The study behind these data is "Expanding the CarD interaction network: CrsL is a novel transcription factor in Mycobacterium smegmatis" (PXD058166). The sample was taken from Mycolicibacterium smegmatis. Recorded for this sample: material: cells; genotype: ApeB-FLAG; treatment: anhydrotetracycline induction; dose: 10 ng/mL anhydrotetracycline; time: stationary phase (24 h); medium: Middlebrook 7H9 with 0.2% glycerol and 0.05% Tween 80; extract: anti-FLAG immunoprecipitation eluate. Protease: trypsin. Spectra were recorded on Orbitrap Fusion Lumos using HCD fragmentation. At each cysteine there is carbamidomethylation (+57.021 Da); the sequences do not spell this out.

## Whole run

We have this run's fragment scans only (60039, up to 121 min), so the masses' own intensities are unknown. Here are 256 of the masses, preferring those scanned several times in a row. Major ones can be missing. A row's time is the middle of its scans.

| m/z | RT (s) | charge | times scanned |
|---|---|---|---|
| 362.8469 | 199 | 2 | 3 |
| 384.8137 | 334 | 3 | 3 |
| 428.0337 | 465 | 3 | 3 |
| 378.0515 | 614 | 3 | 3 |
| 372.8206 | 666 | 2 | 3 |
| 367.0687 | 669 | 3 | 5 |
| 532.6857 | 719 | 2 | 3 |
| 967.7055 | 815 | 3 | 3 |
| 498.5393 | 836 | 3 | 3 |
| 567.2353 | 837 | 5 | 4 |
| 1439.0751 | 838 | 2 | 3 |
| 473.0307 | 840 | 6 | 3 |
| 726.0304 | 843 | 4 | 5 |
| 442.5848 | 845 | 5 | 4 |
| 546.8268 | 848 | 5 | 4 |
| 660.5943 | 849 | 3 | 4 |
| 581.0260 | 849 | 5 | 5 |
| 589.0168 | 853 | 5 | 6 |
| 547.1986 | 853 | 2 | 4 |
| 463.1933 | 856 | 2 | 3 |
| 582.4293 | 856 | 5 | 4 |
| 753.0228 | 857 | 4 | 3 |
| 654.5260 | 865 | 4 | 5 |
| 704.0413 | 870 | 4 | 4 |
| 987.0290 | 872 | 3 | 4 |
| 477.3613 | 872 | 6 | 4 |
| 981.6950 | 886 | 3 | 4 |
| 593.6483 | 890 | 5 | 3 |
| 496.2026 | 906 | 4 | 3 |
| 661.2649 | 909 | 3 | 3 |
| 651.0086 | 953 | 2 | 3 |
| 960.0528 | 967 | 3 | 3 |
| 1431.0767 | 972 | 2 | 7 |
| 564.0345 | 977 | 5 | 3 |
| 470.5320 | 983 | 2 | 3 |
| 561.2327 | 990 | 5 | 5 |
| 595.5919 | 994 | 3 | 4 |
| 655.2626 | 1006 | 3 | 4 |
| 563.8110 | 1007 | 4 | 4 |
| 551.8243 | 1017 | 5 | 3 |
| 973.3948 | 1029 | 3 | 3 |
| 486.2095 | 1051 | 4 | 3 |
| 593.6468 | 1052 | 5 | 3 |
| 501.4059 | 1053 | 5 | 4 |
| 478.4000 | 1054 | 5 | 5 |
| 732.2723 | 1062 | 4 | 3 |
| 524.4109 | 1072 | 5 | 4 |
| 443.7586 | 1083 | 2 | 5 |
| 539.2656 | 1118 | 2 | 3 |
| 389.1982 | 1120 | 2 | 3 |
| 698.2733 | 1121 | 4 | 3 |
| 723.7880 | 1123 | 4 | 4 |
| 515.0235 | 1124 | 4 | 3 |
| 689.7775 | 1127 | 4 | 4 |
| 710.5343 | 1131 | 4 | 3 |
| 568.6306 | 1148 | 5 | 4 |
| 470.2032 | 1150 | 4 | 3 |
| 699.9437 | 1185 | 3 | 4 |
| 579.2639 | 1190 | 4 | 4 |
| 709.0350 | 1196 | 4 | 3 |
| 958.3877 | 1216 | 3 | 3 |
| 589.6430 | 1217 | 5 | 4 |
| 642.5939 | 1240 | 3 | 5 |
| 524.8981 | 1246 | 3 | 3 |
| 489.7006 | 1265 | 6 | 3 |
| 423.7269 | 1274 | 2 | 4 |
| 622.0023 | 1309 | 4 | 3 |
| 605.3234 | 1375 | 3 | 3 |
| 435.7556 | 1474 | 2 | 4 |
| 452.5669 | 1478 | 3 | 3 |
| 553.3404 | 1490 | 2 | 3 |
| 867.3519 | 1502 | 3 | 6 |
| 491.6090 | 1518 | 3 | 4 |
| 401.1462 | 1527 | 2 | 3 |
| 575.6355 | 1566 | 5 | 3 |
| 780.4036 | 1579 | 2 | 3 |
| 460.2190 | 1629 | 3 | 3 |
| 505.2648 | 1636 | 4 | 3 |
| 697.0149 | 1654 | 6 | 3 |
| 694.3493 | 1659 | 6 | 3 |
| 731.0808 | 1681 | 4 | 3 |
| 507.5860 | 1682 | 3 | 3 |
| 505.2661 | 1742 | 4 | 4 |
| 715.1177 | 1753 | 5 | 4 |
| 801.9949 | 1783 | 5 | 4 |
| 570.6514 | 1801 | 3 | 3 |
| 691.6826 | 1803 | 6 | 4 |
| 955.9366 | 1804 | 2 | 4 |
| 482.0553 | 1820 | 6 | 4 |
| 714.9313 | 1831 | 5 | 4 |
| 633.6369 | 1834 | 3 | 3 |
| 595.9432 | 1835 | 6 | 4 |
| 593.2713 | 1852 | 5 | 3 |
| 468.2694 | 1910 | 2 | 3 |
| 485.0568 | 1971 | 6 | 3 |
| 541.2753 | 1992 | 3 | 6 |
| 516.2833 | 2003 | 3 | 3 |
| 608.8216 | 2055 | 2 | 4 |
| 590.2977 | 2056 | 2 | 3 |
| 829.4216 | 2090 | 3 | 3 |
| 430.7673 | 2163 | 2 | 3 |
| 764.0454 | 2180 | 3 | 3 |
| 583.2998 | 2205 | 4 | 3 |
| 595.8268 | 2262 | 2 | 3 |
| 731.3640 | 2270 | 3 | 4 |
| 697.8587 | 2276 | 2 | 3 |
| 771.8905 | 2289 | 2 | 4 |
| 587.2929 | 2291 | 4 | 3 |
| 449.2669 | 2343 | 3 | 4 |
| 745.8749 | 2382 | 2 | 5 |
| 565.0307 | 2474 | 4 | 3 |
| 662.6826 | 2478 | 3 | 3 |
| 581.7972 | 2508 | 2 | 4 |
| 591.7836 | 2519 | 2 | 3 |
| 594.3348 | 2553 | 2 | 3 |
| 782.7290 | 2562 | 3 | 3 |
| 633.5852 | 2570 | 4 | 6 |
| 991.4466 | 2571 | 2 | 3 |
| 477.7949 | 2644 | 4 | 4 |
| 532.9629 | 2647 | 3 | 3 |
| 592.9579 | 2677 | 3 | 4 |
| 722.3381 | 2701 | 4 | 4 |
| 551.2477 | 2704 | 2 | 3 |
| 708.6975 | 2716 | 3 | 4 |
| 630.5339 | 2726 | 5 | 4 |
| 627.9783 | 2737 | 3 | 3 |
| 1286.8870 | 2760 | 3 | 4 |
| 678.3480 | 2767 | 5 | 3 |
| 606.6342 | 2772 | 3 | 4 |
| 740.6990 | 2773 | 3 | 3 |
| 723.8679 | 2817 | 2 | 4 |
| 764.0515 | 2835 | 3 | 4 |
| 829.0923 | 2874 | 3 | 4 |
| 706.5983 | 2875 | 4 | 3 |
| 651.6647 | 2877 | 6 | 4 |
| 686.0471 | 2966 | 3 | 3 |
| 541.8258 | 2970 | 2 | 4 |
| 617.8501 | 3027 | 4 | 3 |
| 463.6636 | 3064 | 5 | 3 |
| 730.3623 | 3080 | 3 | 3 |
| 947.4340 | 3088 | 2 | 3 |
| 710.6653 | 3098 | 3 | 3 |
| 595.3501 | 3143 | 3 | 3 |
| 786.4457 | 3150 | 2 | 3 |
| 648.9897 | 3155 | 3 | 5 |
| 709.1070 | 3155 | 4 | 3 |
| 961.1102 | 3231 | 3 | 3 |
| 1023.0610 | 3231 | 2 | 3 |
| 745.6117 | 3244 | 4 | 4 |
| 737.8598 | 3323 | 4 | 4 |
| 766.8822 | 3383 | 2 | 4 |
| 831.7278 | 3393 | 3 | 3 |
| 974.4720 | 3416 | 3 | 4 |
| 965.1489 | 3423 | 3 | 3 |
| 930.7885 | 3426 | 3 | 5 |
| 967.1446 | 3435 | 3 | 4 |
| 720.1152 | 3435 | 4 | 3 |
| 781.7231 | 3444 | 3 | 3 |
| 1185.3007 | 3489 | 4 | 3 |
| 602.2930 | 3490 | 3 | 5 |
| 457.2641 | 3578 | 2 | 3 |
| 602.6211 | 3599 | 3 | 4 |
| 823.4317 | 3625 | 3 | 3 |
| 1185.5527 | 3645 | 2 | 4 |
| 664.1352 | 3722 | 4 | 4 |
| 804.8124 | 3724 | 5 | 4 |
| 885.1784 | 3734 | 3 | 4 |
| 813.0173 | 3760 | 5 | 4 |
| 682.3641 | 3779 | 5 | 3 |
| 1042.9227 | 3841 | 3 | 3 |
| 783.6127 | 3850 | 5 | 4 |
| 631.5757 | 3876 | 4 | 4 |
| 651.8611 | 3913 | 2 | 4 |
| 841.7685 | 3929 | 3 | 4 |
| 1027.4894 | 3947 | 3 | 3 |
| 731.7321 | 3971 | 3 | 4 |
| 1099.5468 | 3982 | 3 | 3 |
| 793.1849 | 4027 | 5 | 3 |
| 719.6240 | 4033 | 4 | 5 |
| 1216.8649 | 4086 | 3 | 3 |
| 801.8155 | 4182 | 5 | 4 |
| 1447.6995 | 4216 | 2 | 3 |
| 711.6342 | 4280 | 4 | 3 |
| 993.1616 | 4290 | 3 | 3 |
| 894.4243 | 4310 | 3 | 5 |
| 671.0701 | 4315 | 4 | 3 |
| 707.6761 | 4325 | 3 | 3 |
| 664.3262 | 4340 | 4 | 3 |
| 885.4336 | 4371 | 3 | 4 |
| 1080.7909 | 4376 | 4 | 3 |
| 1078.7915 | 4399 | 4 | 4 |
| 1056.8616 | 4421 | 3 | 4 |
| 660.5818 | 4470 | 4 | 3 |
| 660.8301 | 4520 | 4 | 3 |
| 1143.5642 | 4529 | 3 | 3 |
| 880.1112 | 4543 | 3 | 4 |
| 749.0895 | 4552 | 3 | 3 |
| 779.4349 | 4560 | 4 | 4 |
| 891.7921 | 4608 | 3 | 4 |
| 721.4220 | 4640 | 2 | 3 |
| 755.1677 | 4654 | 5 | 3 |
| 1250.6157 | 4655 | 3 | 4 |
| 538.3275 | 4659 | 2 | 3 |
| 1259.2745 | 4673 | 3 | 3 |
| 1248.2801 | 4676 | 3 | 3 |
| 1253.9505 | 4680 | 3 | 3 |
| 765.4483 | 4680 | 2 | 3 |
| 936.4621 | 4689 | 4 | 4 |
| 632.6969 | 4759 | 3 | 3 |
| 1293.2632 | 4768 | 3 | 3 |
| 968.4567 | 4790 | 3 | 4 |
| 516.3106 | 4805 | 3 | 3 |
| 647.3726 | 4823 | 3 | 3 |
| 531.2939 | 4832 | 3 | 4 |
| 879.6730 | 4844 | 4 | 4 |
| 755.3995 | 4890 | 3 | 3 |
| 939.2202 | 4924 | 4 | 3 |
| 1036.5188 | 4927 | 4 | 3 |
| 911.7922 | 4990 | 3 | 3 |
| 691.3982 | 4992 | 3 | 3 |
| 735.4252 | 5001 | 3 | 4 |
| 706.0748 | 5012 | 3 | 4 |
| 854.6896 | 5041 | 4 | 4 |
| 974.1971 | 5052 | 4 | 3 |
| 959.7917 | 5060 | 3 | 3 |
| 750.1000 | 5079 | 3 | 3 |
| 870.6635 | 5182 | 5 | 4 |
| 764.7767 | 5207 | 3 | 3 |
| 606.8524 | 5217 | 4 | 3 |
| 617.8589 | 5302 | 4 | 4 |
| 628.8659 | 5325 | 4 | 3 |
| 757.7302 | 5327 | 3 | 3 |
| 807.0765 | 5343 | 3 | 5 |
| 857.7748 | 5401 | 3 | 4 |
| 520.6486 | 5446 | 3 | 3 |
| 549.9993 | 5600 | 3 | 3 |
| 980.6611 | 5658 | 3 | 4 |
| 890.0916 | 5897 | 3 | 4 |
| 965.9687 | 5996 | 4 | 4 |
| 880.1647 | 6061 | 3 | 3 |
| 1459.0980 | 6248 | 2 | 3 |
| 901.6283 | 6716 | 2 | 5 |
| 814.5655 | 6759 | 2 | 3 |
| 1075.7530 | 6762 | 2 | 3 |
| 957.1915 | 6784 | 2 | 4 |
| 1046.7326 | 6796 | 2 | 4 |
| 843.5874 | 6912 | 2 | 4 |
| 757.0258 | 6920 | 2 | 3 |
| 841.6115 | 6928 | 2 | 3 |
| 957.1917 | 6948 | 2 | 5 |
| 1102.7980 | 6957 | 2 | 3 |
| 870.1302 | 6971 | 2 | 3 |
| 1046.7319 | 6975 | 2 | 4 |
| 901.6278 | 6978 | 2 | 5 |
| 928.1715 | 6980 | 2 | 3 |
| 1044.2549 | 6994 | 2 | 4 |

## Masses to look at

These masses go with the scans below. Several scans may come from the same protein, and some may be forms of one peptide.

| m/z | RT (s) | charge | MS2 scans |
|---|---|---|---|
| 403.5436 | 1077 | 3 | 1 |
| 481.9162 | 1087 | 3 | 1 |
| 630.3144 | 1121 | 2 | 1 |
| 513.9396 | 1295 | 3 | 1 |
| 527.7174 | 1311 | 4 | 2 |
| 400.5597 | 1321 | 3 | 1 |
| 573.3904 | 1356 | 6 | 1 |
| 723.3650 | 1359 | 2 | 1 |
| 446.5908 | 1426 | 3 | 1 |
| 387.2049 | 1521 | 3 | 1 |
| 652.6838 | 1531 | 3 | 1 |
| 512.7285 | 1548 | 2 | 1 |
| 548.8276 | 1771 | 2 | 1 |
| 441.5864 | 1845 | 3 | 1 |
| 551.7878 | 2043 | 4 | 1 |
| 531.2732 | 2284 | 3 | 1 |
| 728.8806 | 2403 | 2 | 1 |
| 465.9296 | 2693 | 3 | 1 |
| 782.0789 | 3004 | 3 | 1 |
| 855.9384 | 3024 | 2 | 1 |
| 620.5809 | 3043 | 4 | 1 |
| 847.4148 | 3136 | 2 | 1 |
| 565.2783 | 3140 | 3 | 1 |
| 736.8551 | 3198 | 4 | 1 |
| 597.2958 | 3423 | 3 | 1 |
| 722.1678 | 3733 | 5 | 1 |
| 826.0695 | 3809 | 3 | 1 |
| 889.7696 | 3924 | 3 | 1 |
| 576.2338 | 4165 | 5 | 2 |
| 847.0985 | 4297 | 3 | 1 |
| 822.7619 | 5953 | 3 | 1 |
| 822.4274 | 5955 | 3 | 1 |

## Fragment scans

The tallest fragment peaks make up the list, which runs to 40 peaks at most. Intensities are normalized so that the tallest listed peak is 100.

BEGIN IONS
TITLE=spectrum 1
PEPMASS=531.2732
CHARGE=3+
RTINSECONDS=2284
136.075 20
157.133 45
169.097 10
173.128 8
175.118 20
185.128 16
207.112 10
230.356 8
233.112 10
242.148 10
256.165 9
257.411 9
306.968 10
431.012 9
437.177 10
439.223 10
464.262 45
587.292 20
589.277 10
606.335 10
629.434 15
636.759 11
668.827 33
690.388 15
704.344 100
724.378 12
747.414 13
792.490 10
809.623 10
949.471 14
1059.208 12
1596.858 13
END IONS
Suggested sequence: ALAYMDLRPGTPMR
ID confidence: good
Fragment matches:
y12++	704.344
y8++	464.262
a2	157.133
y11++	668.827
Imm-Y	136.075
y1	175.118
y10++	587.292
b2	185.128
b3	256.165

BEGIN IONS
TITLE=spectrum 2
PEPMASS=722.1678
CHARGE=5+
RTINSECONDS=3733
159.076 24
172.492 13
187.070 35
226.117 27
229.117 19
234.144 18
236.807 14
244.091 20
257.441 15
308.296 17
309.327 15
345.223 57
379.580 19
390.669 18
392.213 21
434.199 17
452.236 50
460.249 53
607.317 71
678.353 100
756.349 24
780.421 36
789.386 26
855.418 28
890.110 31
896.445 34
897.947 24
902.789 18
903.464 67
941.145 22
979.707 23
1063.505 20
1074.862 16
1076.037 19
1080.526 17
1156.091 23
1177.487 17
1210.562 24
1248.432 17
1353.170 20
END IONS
Suggested sequence: GEGEGTAKEPDLIYIDLHLVHEVTSPQAFDGLR
ID confidence: good
Fragment matches:
y6	678.353
y5	607.317
y8	903.464
y3	345.223
y4	460.249
y8++	452.236
b2	187.070
int PQ	226.117
y7-NH3	789.386
a2	159.076
b3	244.091
int DL	229.117
b20++	1076.037
Probably mixed in: LGEDNINVVEGNEQFISASK [z=3] - y2 234.144, y4 392.213, b7 756.349, y7 780.421, b8 855.418, y10 1080.526

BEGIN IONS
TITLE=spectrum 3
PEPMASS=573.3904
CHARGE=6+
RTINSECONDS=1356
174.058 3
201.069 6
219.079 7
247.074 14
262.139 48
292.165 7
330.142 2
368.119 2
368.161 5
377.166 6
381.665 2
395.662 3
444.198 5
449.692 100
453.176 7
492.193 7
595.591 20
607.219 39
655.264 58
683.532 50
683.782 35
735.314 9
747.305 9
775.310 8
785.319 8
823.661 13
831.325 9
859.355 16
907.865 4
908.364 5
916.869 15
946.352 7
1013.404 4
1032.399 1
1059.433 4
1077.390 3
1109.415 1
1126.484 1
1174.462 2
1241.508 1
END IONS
Suggested sequence: unassigned

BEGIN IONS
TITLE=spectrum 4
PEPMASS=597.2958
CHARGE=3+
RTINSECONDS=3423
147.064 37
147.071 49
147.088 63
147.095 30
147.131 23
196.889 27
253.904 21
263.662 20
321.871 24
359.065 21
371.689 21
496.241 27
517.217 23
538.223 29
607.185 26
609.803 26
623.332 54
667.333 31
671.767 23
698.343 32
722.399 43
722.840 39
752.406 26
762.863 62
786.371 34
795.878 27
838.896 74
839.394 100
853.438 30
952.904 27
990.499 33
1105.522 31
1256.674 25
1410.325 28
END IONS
Suggested sequence: LSEQNLDHMVMGIFR
ID confidence: firm
Fragment matches:
y14++ isotope	839.394
y14++	838.896
y5	623.332
y6	722.399
y13-H2O++	786.371
y8	990.499
b6-H2O	667.333
y9	1105.522
y7	853.438
y10++	609.803

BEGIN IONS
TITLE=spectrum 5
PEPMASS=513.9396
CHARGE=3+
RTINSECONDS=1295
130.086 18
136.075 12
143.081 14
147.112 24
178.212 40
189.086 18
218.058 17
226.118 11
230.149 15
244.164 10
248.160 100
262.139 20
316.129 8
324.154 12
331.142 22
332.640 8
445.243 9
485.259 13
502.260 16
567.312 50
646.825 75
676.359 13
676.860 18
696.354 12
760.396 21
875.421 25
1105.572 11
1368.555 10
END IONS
Suggested sequence: unidentified

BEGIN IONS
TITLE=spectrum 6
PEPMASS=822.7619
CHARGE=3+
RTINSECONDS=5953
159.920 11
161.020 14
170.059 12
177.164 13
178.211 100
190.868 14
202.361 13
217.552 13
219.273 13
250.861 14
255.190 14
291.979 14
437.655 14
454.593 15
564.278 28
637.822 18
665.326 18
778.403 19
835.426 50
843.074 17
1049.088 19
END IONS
Suggested sequence: IVGFDVDLMNAVAATLGLTPEYR with an M+1 precursor
ID confidence: tentative
Fragment matches:
y7	835.426
y4	564.278
y6	778.403
y5	665.326

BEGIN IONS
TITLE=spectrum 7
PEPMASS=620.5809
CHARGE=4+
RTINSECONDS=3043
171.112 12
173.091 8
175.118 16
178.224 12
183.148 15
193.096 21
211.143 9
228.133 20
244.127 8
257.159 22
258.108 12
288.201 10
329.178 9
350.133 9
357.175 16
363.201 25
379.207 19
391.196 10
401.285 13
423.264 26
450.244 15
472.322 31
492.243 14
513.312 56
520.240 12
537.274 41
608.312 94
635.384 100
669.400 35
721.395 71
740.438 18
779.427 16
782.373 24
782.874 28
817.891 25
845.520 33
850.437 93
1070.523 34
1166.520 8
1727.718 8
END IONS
Suggested sequence: AADVLKDEGYKMAGNAPIYAILR
ID confidence: good
Fragment matches:
y5	635.384
y7	845.520
y4	472.322
b15++ isotope	782.874
y7++	423.264
b16++	817.891
b15++	782.373
y1	175.118
b4	357.175
y3	401.285
b3	258.108
y2	288.201
int EGY	350.133
a4	329.178
Probably mixed in: GLGYEIASAFGR [z=2] - b2 171.112, b3 228.133, y3 379.207, b4 391.196, y4 450.244, b5 520.240, y5 537.274, y6 608.312, y7 721.395, y8 850.437, y10 1070.523

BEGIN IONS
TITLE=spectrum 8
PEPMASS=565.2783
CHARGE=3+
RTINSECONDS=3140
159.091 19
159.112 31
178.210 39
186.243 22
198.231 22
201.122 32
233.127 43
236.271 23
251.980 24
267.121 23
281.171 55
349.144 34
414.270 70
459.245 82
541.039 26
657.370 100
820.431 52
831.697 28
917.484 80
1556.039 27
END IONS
Suggested sequence: AGEVFDSAPYGWPVAK
ID confidence: good
Fragment matches:
y6	657.370
y8++	459.245
y8	917.484
y4	414.270
y7	820.431
y2-NH3	201.122
y3++	159.112
Imm-W	159.091

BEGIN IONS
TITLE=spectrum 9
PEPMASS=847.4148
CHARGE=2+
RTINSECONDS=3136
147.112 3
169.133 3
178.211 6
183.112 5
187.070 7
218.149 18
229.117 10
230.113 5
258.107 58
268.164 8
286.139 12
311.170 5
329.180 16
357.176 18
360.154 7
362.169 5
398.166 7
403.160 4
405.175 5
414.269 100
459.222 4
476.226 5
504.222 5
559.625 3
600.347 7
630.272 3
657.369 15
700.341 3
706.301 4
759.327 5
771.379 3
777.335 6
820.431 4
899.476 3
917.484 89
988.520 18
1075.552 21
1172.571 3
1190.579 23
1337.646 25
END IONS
The same neutral mass as scan 8, in a different charge state and at about the same time. The peaks in common include scan 8's y4, y6, y7 and y8.
Suggested sequence: AGEVFDSAPYGWPVAK
ID confidence: firm
Fragment matches:
y4	414.269
y8	917.484
b3	258.107
y12	1337.646
y11	1190.579
y10	1075.552
b4	357.176
y9	988.520
y2	218.149
a4	329.180
y6	657.369
int GEV	286.139
int EV	229.117
int PVA	268.164
int GE	187.070
y5	600.347
b8	777.335
b8-H2O	759.327
int VFD	362.169
int PYGW	504.222
a3	230.113
y7	820.431
b7	706.301
y1	147.112
int PYGWPV	700.341
y11-H2O	1172.571

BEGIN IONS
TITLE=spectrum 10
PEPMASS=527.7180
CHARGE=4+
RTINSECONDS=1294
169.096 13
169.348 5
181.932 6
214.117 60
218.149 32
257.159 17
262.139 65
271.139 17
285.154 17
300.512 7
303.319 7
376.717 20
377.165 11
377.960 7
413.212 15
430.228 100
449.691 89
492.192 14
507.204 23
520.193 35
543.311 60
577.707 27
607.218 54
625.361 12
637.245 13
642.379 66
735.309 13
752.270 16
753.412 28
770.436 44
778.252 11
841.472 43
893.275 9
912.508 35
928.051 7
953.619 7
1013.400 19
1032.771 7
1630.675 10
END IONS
Suggested sequence: no confident match
Some peaks fit a peptide that may have been co-isolated: AAAAQVLPDAK [z=2] - b3 214.117, y2 218.149, b4 285.154, b5 413.212, y4 430.228, y5 543.311, y6 642.379, y7 770.436, y8 841.472, y9 912.508

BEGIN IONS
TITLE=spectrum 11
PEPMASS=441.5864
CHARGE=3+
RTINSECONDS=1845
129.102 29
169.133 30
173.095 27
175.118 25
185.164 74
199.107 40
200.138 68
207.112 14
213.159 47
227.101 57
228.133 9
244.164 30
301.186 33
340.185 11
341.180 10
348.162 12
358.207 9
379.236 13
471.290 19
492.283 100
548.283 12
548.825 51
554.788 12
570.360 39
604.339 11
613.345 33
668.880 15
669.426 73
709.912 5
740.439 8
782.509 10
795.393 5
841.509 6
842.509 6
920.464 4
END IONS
Suggested sequence: PELPEVEVVRR
ID confidence: firm
Fragment matches:
y8++	492.283
b2	227.101
y9++	548.825
a2	199.107
y10++	613.345
y1	175.118
y6++	379.236
b3	340.185
y10-H2O++	604.339
y6-NH3	740.439

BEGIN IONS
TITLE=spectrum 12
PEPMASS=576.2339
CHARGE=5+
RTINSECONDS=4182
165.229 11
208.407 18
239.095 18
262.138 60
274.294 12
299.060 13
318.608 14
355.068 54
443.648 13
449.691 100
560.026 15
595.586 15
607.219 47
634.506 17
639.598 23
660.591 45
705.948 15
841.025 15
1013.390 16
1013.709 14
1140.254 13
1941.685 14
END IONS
Suggested sequence: no confident match

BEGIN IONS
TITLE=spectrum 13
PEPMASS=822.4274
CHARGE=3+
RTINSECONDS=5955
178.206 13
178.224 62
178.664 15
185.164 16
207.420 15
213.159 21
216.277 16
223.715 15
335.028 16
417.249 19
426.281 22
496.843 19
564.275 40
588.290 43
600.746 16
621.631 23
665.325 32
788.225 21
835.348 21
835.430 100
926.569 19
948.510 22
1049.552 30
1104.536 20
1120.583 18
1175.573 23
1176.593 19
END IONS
Suggested sequence: IVGFDVDLMNAVAATLGLTPEYR
ID confidence: firm
Fragment matches:
y7	835.430
y4	564.275
y5	665.325
y9	1049.552
b11	1175.573
y8	948.510
b2	213.159
b10	1104.536
b4	417.249
y22++	1176.593
y10	1120.583
a2	185.164

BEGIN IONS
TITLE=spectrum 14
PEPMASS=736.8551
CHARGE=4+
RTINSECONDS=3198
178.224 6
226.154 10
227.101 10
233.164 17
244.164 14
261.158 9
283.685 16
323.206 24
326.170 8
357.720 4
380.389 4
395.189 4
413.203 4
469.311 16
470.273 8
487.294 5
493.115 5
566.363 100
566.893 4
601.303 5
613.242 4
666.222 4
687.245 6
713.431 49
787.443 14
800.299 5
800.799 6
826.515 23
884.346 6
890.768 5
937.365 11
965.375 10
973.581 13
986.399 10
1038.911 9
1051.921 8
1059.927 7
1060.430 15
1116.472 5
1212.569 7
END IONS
Suggested sequence: DCGCKPCICTVPEVSSVFIFPPKPK and a sodium ion in place of a proton (+21.982 Da), position not fixed by the fragments
ID confidence: tentative
Fragment matches:
y5	566.363
y6	713.431
int PPK	323.206
y7	826.515
int FI-CO	233.164
y5++	283.685
y4	469.311
b18++ isotope	1060.430
y2	244.164
y8	973.581
b17++	986.399
int PE	227.101
y2-H2O	226.154
int FI	261.158
int FPPK	470.273
int VPE	326.170
b18++	1059.927
b15-H2O++	884.346
b13++ isotope	800.799
b13++	800.299
b19++	1116.472
y8++	487.294
int PEVS	413.203

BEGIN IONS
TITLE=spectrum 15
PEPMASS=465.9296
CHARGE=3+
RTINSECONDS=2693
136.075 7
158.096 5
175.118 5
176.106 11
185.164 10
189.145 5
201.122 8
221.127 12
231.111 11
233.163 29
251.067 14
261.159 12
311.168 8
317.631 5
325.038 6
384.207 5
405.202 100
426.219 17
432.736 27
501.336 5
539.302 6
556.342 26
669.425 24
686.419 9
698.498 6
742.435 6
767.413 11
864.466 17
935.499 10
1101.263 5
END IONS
Suggested sequence: FTVIAPDLLGHGR
ID confidence: firm
Fragment matches:
y8++	432.736
y4	426.219
y8	864.466
a2	221.127
b2-H2O	231.111
y7	767.413
y9	935.499
y5	539.302
y1	175.118
y7++	384.207

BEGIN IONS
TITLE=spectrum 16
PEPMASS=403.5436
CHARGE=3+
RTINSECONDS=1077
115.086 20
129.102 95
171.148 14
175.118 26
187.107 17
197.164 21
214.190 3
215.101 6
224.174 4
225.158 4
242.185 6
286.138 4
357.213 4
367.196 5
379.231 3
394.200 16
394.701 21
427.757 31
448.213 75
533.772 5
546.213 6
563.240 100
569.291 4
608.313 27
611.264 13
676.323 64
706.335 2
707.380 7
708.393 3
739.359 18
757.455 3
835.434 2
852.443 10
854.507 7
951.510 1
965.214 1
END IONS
Suggested sequence: AADVLKDEGYK
ID confidence: good
Fragment matches:
y1-H2O	129.102
a2	115.086
y6	739.359
y5	611.264
y7	852.443
y3	367.196
y9++	533.772
y10++	569.291
y8	951.510

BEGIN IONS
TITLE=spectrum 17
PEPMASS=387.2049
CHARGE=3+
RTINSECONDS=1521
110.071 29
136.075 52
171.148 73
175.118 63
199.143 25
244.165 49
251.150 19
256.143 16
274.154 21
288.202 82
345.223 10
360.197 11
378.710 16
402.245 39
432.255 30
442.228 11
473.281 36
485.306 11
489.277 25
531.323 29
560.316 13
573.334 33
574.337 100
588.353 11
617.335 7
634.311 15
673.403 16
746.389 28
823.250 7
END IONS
Suggested sequence: YLHWASGAVR
ID confidence: firm
Fragment matches:
y1	175.118
Imm-Y	136.075
y4	402.245
Imm-H	110.071
y7	746.389
y5	489.277
y6	560.316
y8++	442.228
y3	345.223

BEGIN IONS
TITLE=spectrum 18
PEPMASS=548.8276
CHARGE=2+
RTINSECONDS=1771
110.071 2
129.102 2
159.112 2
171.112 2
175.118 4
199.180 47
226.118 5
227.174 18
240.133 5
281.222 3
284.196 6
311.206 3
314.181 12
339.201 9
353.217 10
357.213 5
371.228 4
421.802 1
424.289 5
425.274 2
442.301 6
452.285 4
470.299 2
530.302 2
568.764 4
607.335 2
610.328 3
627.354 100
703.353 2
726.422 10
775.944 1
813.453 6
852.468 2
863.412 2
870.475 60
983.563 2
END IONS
Suggested sequence: LLGSVPANVAR
ID confidence: firm
Fragment matches:
y6	627.354
y9	870.475
a2	199.180
b2	227.174
y6++	314.181
y7	726.422
b4-H2O	353.217
y8	813.453
b3	284.196
a5	442.301
int LGSV	357.213
y1	175.118
b5-H2O	452.285
b4	371.228
y6-NH3	610.328
int LG	171.112
y10	983.563
b5	470.299
y5	530.302
y9-H2O	852.468

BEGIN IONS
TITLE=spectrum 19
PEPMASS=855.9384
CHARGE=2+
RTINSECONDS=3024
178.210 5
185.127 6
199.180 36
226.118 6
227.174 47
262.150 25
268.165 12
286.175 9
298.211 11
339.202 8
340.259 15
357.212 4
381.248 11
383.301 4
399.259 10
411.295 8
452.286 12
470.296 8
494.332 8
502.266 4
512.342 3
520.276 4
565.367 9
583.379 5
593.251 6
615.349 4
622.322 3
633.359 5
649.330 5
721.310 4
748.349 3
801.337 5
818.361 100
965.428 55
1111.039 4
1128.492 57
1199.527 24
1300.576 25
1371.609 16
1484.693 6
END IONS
Suggested sequence: LIIATAYFPQSEDSR
ID confidence: firm
Fragment matches:
y7	818.361
y9	1128.492
y8	965.428
b2	227.174
a2	199.180
y11	1300.576
y2	262.150
y10	1199.527
y12	1371.609
b3	340.259
int IAT-H2O	268.165
int IIA	298.211
int IIAT	399.259
int IAT	286.175
b6-H2O	565.367
b5-H2O	494.332
b4	411.295
y5	593.251
int IA	185.127
int PQ	226.118
y13	1484.693
y7-NH3	801.337
b6	583.379
int IATA	357.212
y6	721.310
a4	383.301
b5	512.342

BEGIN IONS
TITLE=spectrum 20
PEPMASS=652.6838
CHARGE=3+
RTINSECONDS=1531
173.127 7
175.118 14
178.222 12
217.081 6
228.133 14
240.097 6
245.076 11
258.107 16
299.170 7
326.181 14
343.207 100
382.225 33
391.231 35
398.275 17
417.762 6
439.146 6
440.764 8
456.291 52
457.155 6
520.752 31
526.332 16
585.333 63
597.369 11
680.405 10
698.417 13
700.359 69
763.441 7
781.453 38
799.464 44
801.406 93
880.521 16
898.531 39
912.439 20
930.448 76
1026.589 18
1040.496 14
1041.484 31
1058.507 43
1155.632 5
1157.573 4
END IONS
Suggested sequence: KVAVQATTVQETDELPAR
ID confidence: firm
Fragment matches:
y3	343.207
y7	801.406
y8	930.448
y6	700.359
y5	585.333
y4	456.291
b8	799.464
y9	1058.507
b9	898.531
b8-H2O	781.453
b8-H2O++	391.231
y9-NH3	1041.484
y9-H2O++	520.752
y8-H2O	912.439
b10	1026.589
b4	398.275
b5	526.332
b9-H2O	880.521
int QE	258.107
int VQ	228.133
y9-H2O	1040.496
y1	175.118
y3-NH3	326.181
b7	698.417
b6	597.369
int DE	245.076
b7-H2O	680.405
b9-H2O++	440.764
int AVQ	299.170
int QE-H2O	240.097
int TD	217.081
b11	1155.632
y10	1157.573

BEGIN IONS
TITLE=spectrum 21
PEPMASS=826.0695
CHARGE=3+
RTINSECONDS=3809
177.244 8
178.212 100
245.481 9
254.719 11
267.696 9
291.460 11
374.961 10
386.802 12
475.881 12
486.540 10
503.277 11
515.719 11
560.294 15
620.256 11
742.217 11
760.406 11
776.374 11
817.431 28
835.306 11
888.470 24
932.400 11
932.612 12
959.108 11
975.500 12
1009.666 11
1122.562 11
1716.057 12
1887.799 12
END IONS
Suggested sequence: EREQSVDFVTYFSAGSLWAQR
ID confidence: good
Fragment matches:
y7	817.431
y8	888.470
y4	560.294
y9	975.500
y10	1122.562
y6	760.406

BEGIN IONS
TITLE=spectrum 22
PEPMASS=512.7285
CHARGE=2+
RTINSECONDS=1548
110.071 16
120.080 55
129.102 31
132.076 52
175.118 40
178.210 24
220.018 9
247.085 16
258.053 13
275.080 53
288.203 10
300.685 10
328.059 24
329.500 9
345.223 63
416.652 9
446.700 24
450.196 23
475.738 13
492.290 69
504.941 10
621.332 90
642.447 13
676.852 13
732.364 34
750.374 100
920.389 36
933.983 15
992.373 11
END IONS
Suggested sequence: NCEEFGIR
ID confidence: firm
Fragment matches:
y6	750.374
y5	621.332
y4	492.290
y3	345.223
Imm-F	120.080
b2	275.080
y1	175.118
y6-H2O	732.364
y7-H2O++	446.700
a2	247.085
b2-NH3	258.053
y2	288.203

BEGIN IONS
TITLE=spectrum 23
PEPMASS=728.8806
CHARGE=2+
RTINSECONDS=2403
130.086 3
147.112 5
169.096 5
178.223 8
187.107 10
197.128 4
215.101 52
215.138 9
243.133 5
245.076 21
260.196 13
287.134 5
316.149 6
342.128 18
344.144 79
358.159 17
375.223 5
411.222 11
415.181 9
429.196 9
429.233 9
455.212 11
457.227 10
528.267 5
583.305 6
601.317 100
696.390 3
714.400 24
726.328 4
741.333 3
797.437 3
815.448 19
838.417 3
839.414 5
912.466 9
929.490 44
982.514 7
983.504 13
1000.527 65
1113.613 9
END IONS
Suggested sequence: VDEIANTLPEDIK
ID confidence: firm
Fragment matches:
y5	601.317
b3	344.144
y9	1000.527
b2	215.101
y8	929.490
y6	714.400
int DE	245.076
y7	815.448
int PED	342.128
int DEI	358.159
y2	260.196
y9-NH3	983.504
int LPED	455.212
a2	187.107
b4	457.227
y10	1113.613
y8-NH3	912.466
a4	429.233
int TL	215.138
int DEIA	429.196
y9-H2O	982.514
y5-H2O	583.305
a3	316.149
y1	147.112
b8-NH3	839.414
int ANT	287.134
y3	375.223
int EI	243.133
b5	528.267
int TL-H2O	197.128
b7-NH3	726.328
y1-NH3	130.086
y6-H2O	696.390
y7-H2O	797.437

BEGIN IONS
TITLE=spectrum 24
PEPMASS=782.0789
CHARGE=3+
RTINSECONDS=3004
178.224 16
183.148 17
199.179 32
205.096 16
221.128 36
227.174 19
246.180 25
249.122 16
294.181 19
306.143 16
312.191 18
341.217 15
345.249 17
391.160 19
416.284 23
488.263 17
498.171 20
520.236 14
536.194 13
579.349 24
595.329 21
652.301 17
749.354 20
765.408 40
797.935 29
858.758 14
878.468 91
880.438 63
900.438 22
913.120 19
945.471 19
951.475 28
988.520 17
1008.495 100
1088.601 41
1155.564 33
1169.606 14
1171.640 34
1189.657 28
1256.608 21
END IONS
Suggested sequence: LINLTHGEPITFGADGEYAVVK
ID confidence: firm
Fragment matches:
y10	1008.495
b8	878.468
y8	880.438
b10	1088.601
y7	765.408
int TF-CO	221.128
b11-H2O	1171.640
y11	1155.564
a2	199.179
b11	1189.657
y9	951.475
y2	246.180
y5	579.349
y4	416.284
y12	1256.608
b11++	595.329
int PIT-H2O	294.181
int FGAD	391.160
b2	227.174
int PIT	312.191
b9++	488.263
y3	345.249
int TF	249.122
int FG	205.096
int TFG	306.143
b3	341.217

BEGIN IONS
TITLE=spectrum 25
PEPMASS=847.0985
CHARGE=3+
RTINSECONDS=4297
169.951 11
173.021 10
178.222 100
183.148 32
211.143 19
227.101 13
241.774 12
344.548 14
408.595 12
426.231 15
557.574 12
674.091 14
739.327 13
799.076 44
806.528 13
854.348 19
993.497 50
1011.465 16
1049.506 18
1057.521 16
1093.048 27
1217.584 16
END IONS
Suggested sequence: GSPLAQSLQQALQHLIDNGEYEK
ID confidence: good
Fragment matches:
y17++	993.497
y21+++	799.076
y19++	1093.048
y7	854.348
y10	1217.584
y18++	1057.521
b5	426.231
y6	739.327

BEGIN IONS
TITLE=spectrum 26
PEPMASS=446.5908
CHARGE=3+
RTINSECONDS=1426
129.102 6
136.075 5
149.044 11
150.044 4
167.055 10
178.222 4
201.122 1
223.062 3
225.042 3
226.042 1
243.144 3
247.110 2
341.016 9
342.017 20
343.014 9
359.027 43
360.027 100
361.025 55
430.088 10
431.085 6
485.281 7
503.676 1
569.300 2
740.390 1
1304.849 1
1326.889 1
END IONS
Suggested sequence: GKLASPADLPAAAR
ID confidence: tentative
Fragment matches:
y5	485.281
y5++	243.144
b8	740.390

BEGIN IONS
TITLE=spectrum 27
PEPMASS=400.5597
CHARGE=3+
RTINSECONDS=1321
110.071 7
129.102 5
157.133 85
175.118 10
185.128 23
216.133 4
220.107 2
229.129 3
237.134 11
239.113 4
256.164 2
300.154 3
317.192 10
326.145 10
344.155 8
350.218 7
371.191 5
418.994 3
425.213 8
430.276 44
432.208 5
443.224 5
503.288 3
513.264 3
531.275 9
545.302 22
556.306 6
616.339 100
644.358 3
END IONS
Suggested sequence: SKTDVLIVHTS
ID confidence: firm
Fragment matches:
y3-H2O	326.145
b5	531.275
y3	344.155
y4-H2O	425.213
Imm-H	110.071
y5	556.306
b4	432.208
y4	443.224
b2	216.133
b5-H2O	513.264
b3-NH3	300.154
b6	644.358
Probably mixed in: AIADIAAR [z=2] - y1 175.118, b2 185.128, b3 256.164, y3 317.192, b4 371.191, y4 430.276, y5 545.302, y6 616.339

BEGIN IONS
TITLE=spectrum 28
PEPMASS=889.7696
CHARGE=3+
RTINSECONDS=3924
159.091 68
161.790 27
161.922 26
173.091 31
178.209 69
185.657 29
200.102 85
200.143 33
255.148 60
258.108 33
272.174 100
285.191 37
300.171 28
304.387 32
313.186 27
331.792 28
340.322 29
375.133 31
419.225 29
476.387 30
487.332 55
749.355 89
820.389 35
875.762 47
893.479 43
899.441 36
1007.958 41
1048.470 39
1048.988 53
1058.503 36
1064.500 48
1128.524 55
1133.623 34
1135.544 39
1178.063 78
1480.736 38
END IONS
Suggested sequence: GAALVEIMQDCPIFNDGSFDALRK
ID confidence: good
Fragment matches:
b3	200.102
y20++	1178.063
y4	487.332
y19++	1128.524
y8	893.479
a4	285.191
y14++	820.389
y3-NH3++	200.143
int MQD	375.133
b4	313.186

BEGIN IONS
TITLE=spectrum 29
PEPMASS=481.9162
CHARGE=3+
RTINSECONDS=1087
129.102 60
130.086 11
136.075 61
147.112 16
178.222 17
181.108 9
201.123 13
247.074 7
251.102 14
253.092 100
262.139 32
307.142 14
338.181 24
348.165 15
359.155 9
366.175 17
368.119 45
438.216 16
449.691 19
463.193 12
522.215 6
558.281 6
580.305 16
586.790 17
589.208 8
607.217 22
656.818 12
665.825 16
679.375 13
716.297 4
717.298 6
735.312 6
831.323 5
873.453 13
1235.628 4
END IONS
Suggested sequence: IGTGGGQGHVIEYR
ID confidence: firm
Fragment matches:
Imm-Y	136.075
y2	338.181
y11++	586.790
y4	580.305
y13++	665.825
y7	873.453
y5	679.375
y13-H2O++	656.818
y10++	558.281

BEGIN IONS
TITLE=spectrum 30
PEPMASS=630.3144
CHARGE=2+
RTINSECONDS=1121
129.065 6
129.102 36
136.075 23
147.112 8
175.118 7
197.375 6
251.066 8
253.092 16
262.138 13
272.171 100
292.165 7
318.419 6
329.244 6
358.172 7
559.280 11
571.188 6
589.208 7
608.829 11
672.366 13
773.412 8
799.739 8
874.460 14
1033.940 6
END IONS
Suggested sequence: AGEGATTIATDPR
ID confidence: firm
Fragment matches:
y2	272.171
y8	874.460
y6	672.366
y5	559.280
y7	773.412
y1	175.118
b2	129.065

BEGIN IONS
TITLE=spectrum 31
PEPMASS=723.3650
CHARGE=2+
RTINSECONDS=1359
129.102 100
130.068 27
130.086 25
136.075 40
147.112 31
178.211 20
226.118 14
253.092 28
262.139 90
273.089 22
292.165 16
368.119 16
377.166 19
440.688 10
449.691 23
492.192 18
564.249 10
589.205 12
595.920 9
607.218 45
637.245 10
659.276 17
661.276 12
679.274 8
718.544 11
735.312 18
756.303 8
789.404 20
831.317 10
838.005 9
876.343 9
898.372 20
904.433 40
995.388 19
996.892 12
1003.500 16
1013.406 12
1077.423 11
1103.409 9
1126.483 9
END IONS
Suggested sequence: AGLNSVDSGQVEAAK
ID confidence: good
Fragment matches:
y1-H2O	129.102
y9	904.433
y1	147.112
y1-NH3	130.086
y8	789.404
y10	1003.500

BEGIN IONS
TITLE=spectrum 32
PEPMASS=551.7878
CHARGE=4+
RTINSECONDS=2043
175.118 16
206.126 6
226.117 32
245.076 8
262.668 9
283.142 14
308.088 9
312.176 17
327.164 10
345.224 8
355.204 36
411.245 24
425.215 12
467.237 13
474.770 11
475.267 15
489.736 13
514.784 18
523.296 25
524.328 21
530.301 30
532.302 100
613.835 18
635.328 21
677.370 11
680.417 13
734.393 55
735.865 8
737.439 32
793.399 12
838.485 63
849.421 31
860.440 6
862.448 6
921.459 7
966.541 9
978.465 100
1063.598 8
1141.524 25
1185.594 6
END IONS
Suggested sequence: YFRPAVDEYPQTGGVLVHR
ID confidence: firm
Fragment matches:
y10++	532.302
b8	978.465
y8	838.485
b6	734.393
y10+++	355.204
y7	737.439
int PQ	226.117
b7	849.421
b9	1141.524
y10-H2O++	523.296
y3	411.245
y4	524.328
b5	635.328
y11++	613.835
y2	312.176
y1	175.118
y9-NH3++	475.267
a2	283.142
b8++	489.736
y6	680.417
b3	467.237
b7++	425.215
y9-H2O++	474.770
int PQT	327.164
y9	966.541
y4++	262.668
int DE	245.076
y13++	735.865
y10	1063.598
y16-H2O++	860.440
y3++	206.126
Probably mixed in: IAMHPGSVQGFGQLGR [z=3] - y3 345.224, y5 530.301, y6 677.370, b8 793.399, y8 862.448, b9 921.459

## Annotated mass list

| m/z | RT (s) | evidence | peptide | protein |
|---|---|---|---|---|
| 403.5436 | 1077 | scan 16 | AADVLKDEGYK | UspA domain protein (I7GAK0) |
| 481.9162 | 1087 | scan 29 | IGTGGGQGHVIEYR | leuC |
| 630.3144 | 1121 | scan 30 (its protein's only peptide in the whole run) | AGEGATTIATDPR | lppL (rests on one peptide) |
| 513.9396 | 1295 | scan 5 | unknown | - |
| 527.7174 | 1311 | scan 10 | unknown | - |
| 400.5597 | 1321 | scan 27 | SKTDVLIVHTS | UspA domain protein (I7GAK0) |
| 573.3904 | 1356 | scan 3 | unknown | - |
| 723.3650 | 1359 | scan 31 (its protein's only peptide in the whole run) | AGLNSVDSGQVEAAK | Amino acid ABC transporter, permease protein, 3-TM region, His/Glu/Gln/Arg/opine (A0R6L8) (rests on one peptide) |
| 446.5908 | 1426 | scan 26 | GKLASPADLPAAAR (uncertain) | leuC, if the peptide is right |
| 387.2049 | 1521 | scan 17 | YLHWASGAVR | Oligopeptide-transport integral membrane protein ABC transporter OppB (I7G6I8) |
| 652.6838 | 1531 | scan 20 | KVAVQATTVQETDELPAR | ABC-type amino acid transport system, secreted component (A0QXB0) |
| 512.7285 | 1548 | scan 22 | NCEEFGIR | leuC |
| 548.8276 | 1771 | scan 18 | LLGSVPANVAR | UspA domain protein (I7GAK0) |
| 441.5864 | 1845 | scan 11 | PELPEVEVVRR | fpg |
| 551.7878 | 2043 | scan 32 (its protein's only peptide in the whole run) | YFRPAVDEYPQTGGVLVHR | Glucose-6-phosphate 1-dehydrogenase (I7GFI3) (rests on one peptide) |
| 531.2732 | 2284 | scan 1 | ALAYMDLRPGTPMR | leuC |
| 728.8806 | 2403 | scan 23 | VDEIANTLPEDIK | ABC-type amino acid transport system, secreted component (A0QXB0) |
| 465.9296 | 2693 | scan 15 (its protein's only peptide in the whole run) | FTVIAPDLLGHGR | Alpha/beta hydrolase fold protein (I7FC89) (rests on one peptide) |
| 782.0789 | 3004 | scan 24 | LINLTHGEPITFGADGEYAVVK | Thiamine pyrophosphate enzyme-like TPP-binding protein (I7GCM1) |
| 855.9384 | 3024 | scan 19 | LIIATAYFPQSEDSR | UspA domain protein (I7GAK0) |
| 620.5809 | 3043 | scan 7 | AADVLKDEGYKMAGNAPIYAILR | UspA domain protein (I7GAK0) |
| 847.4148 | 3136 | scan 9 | AGEVFDSAPYGWPVAK | ABC-type amino acid transport system, secreted component (A0QXB0) |
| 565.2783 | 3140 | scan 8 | AGEVFDSAPYGWPVAK | ABC-type amino acid transport system, secreted component (A0QXB0) |
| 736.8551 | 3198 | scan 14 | DCGCKPCICTVPEVSSVFIFPPKPK with a sodium ion in place of a proton (+21.982 Da); the site is not settled (only a guess) | - |
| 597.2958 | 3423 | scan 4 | LSEQNLDHMVMGIFR | Thiamine pyrophosphate enzyme-like TPP-binding protein (I7GCM1) |
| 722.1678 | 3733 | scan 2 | GEGEGTAKEPDLIYIDLHLVHEVTSPQAFDGLR | leuC |
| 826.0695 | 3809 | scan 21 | EREQSVDFVTYFSAGSLWAQR | ABC-type amino acid transport system, secreted component (A0QXB0) |
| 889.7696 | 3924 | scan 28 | GAALVEIMQDCPIFNDGSFDALRK | Thiamine pyrophosphate enzyme-like TPP-binding protein (I7GCM1) |
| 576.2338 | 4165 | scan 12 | unknown | - |
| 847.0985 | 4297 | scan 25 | GSPLAQSLQQALQHLIDNGEYEK | ABC-type amino acid transport system, secreted component (A0QXB0) |
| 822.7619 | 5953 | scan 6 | IVGFDVDLMNAVAATLGLTPEYR with an M+1 precursor (uncertain) | ABC-type amino acid transport system, secreted component (A0QXB0), if the peptide is right |
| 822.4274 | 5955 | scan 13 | IVGFDVDLMNAVAATLGLTPEYR | ABC-type amino acid transport system, secreted component (A0QXB0) |

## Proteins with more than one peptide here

- Scans 1, 2, 22 and 29: 4 peptides of 3-isopropylmalate dehydratase large subunit (leuC, A0QUY9). These scans cover residues 27-59, 103-110, 205-218 and 336-349 of its 484 residues. Scan 26 may belong here too.
- Scans 4, 24 and 28: 3 peptides of Thiamine pyrophosphate enzyme-like TPP-binding protein (MSMEI_4527, I7GCM1). These scans cover residues 216-239, 246-267 and 304-318 of its 360 residues.
- Scans 7, 16, 18, 19 and 27: 5 peptides of UspA domain protein (MSMEI_3722, I7GAK0). These scans cover residues 35-72, 125-135 and 137-147 of its 147 residues.
- Scans 8, 9, 13, 20, 21, 23 and 25: 6 peptides of ABC-type amino acid transport system, secreted component (MSMEG_3235, A0QXB0). These scans cover residues 41-53, 78-100, 128-148, 162-179 and 235-273 of its 295 residues. Scan 6 may belong here too.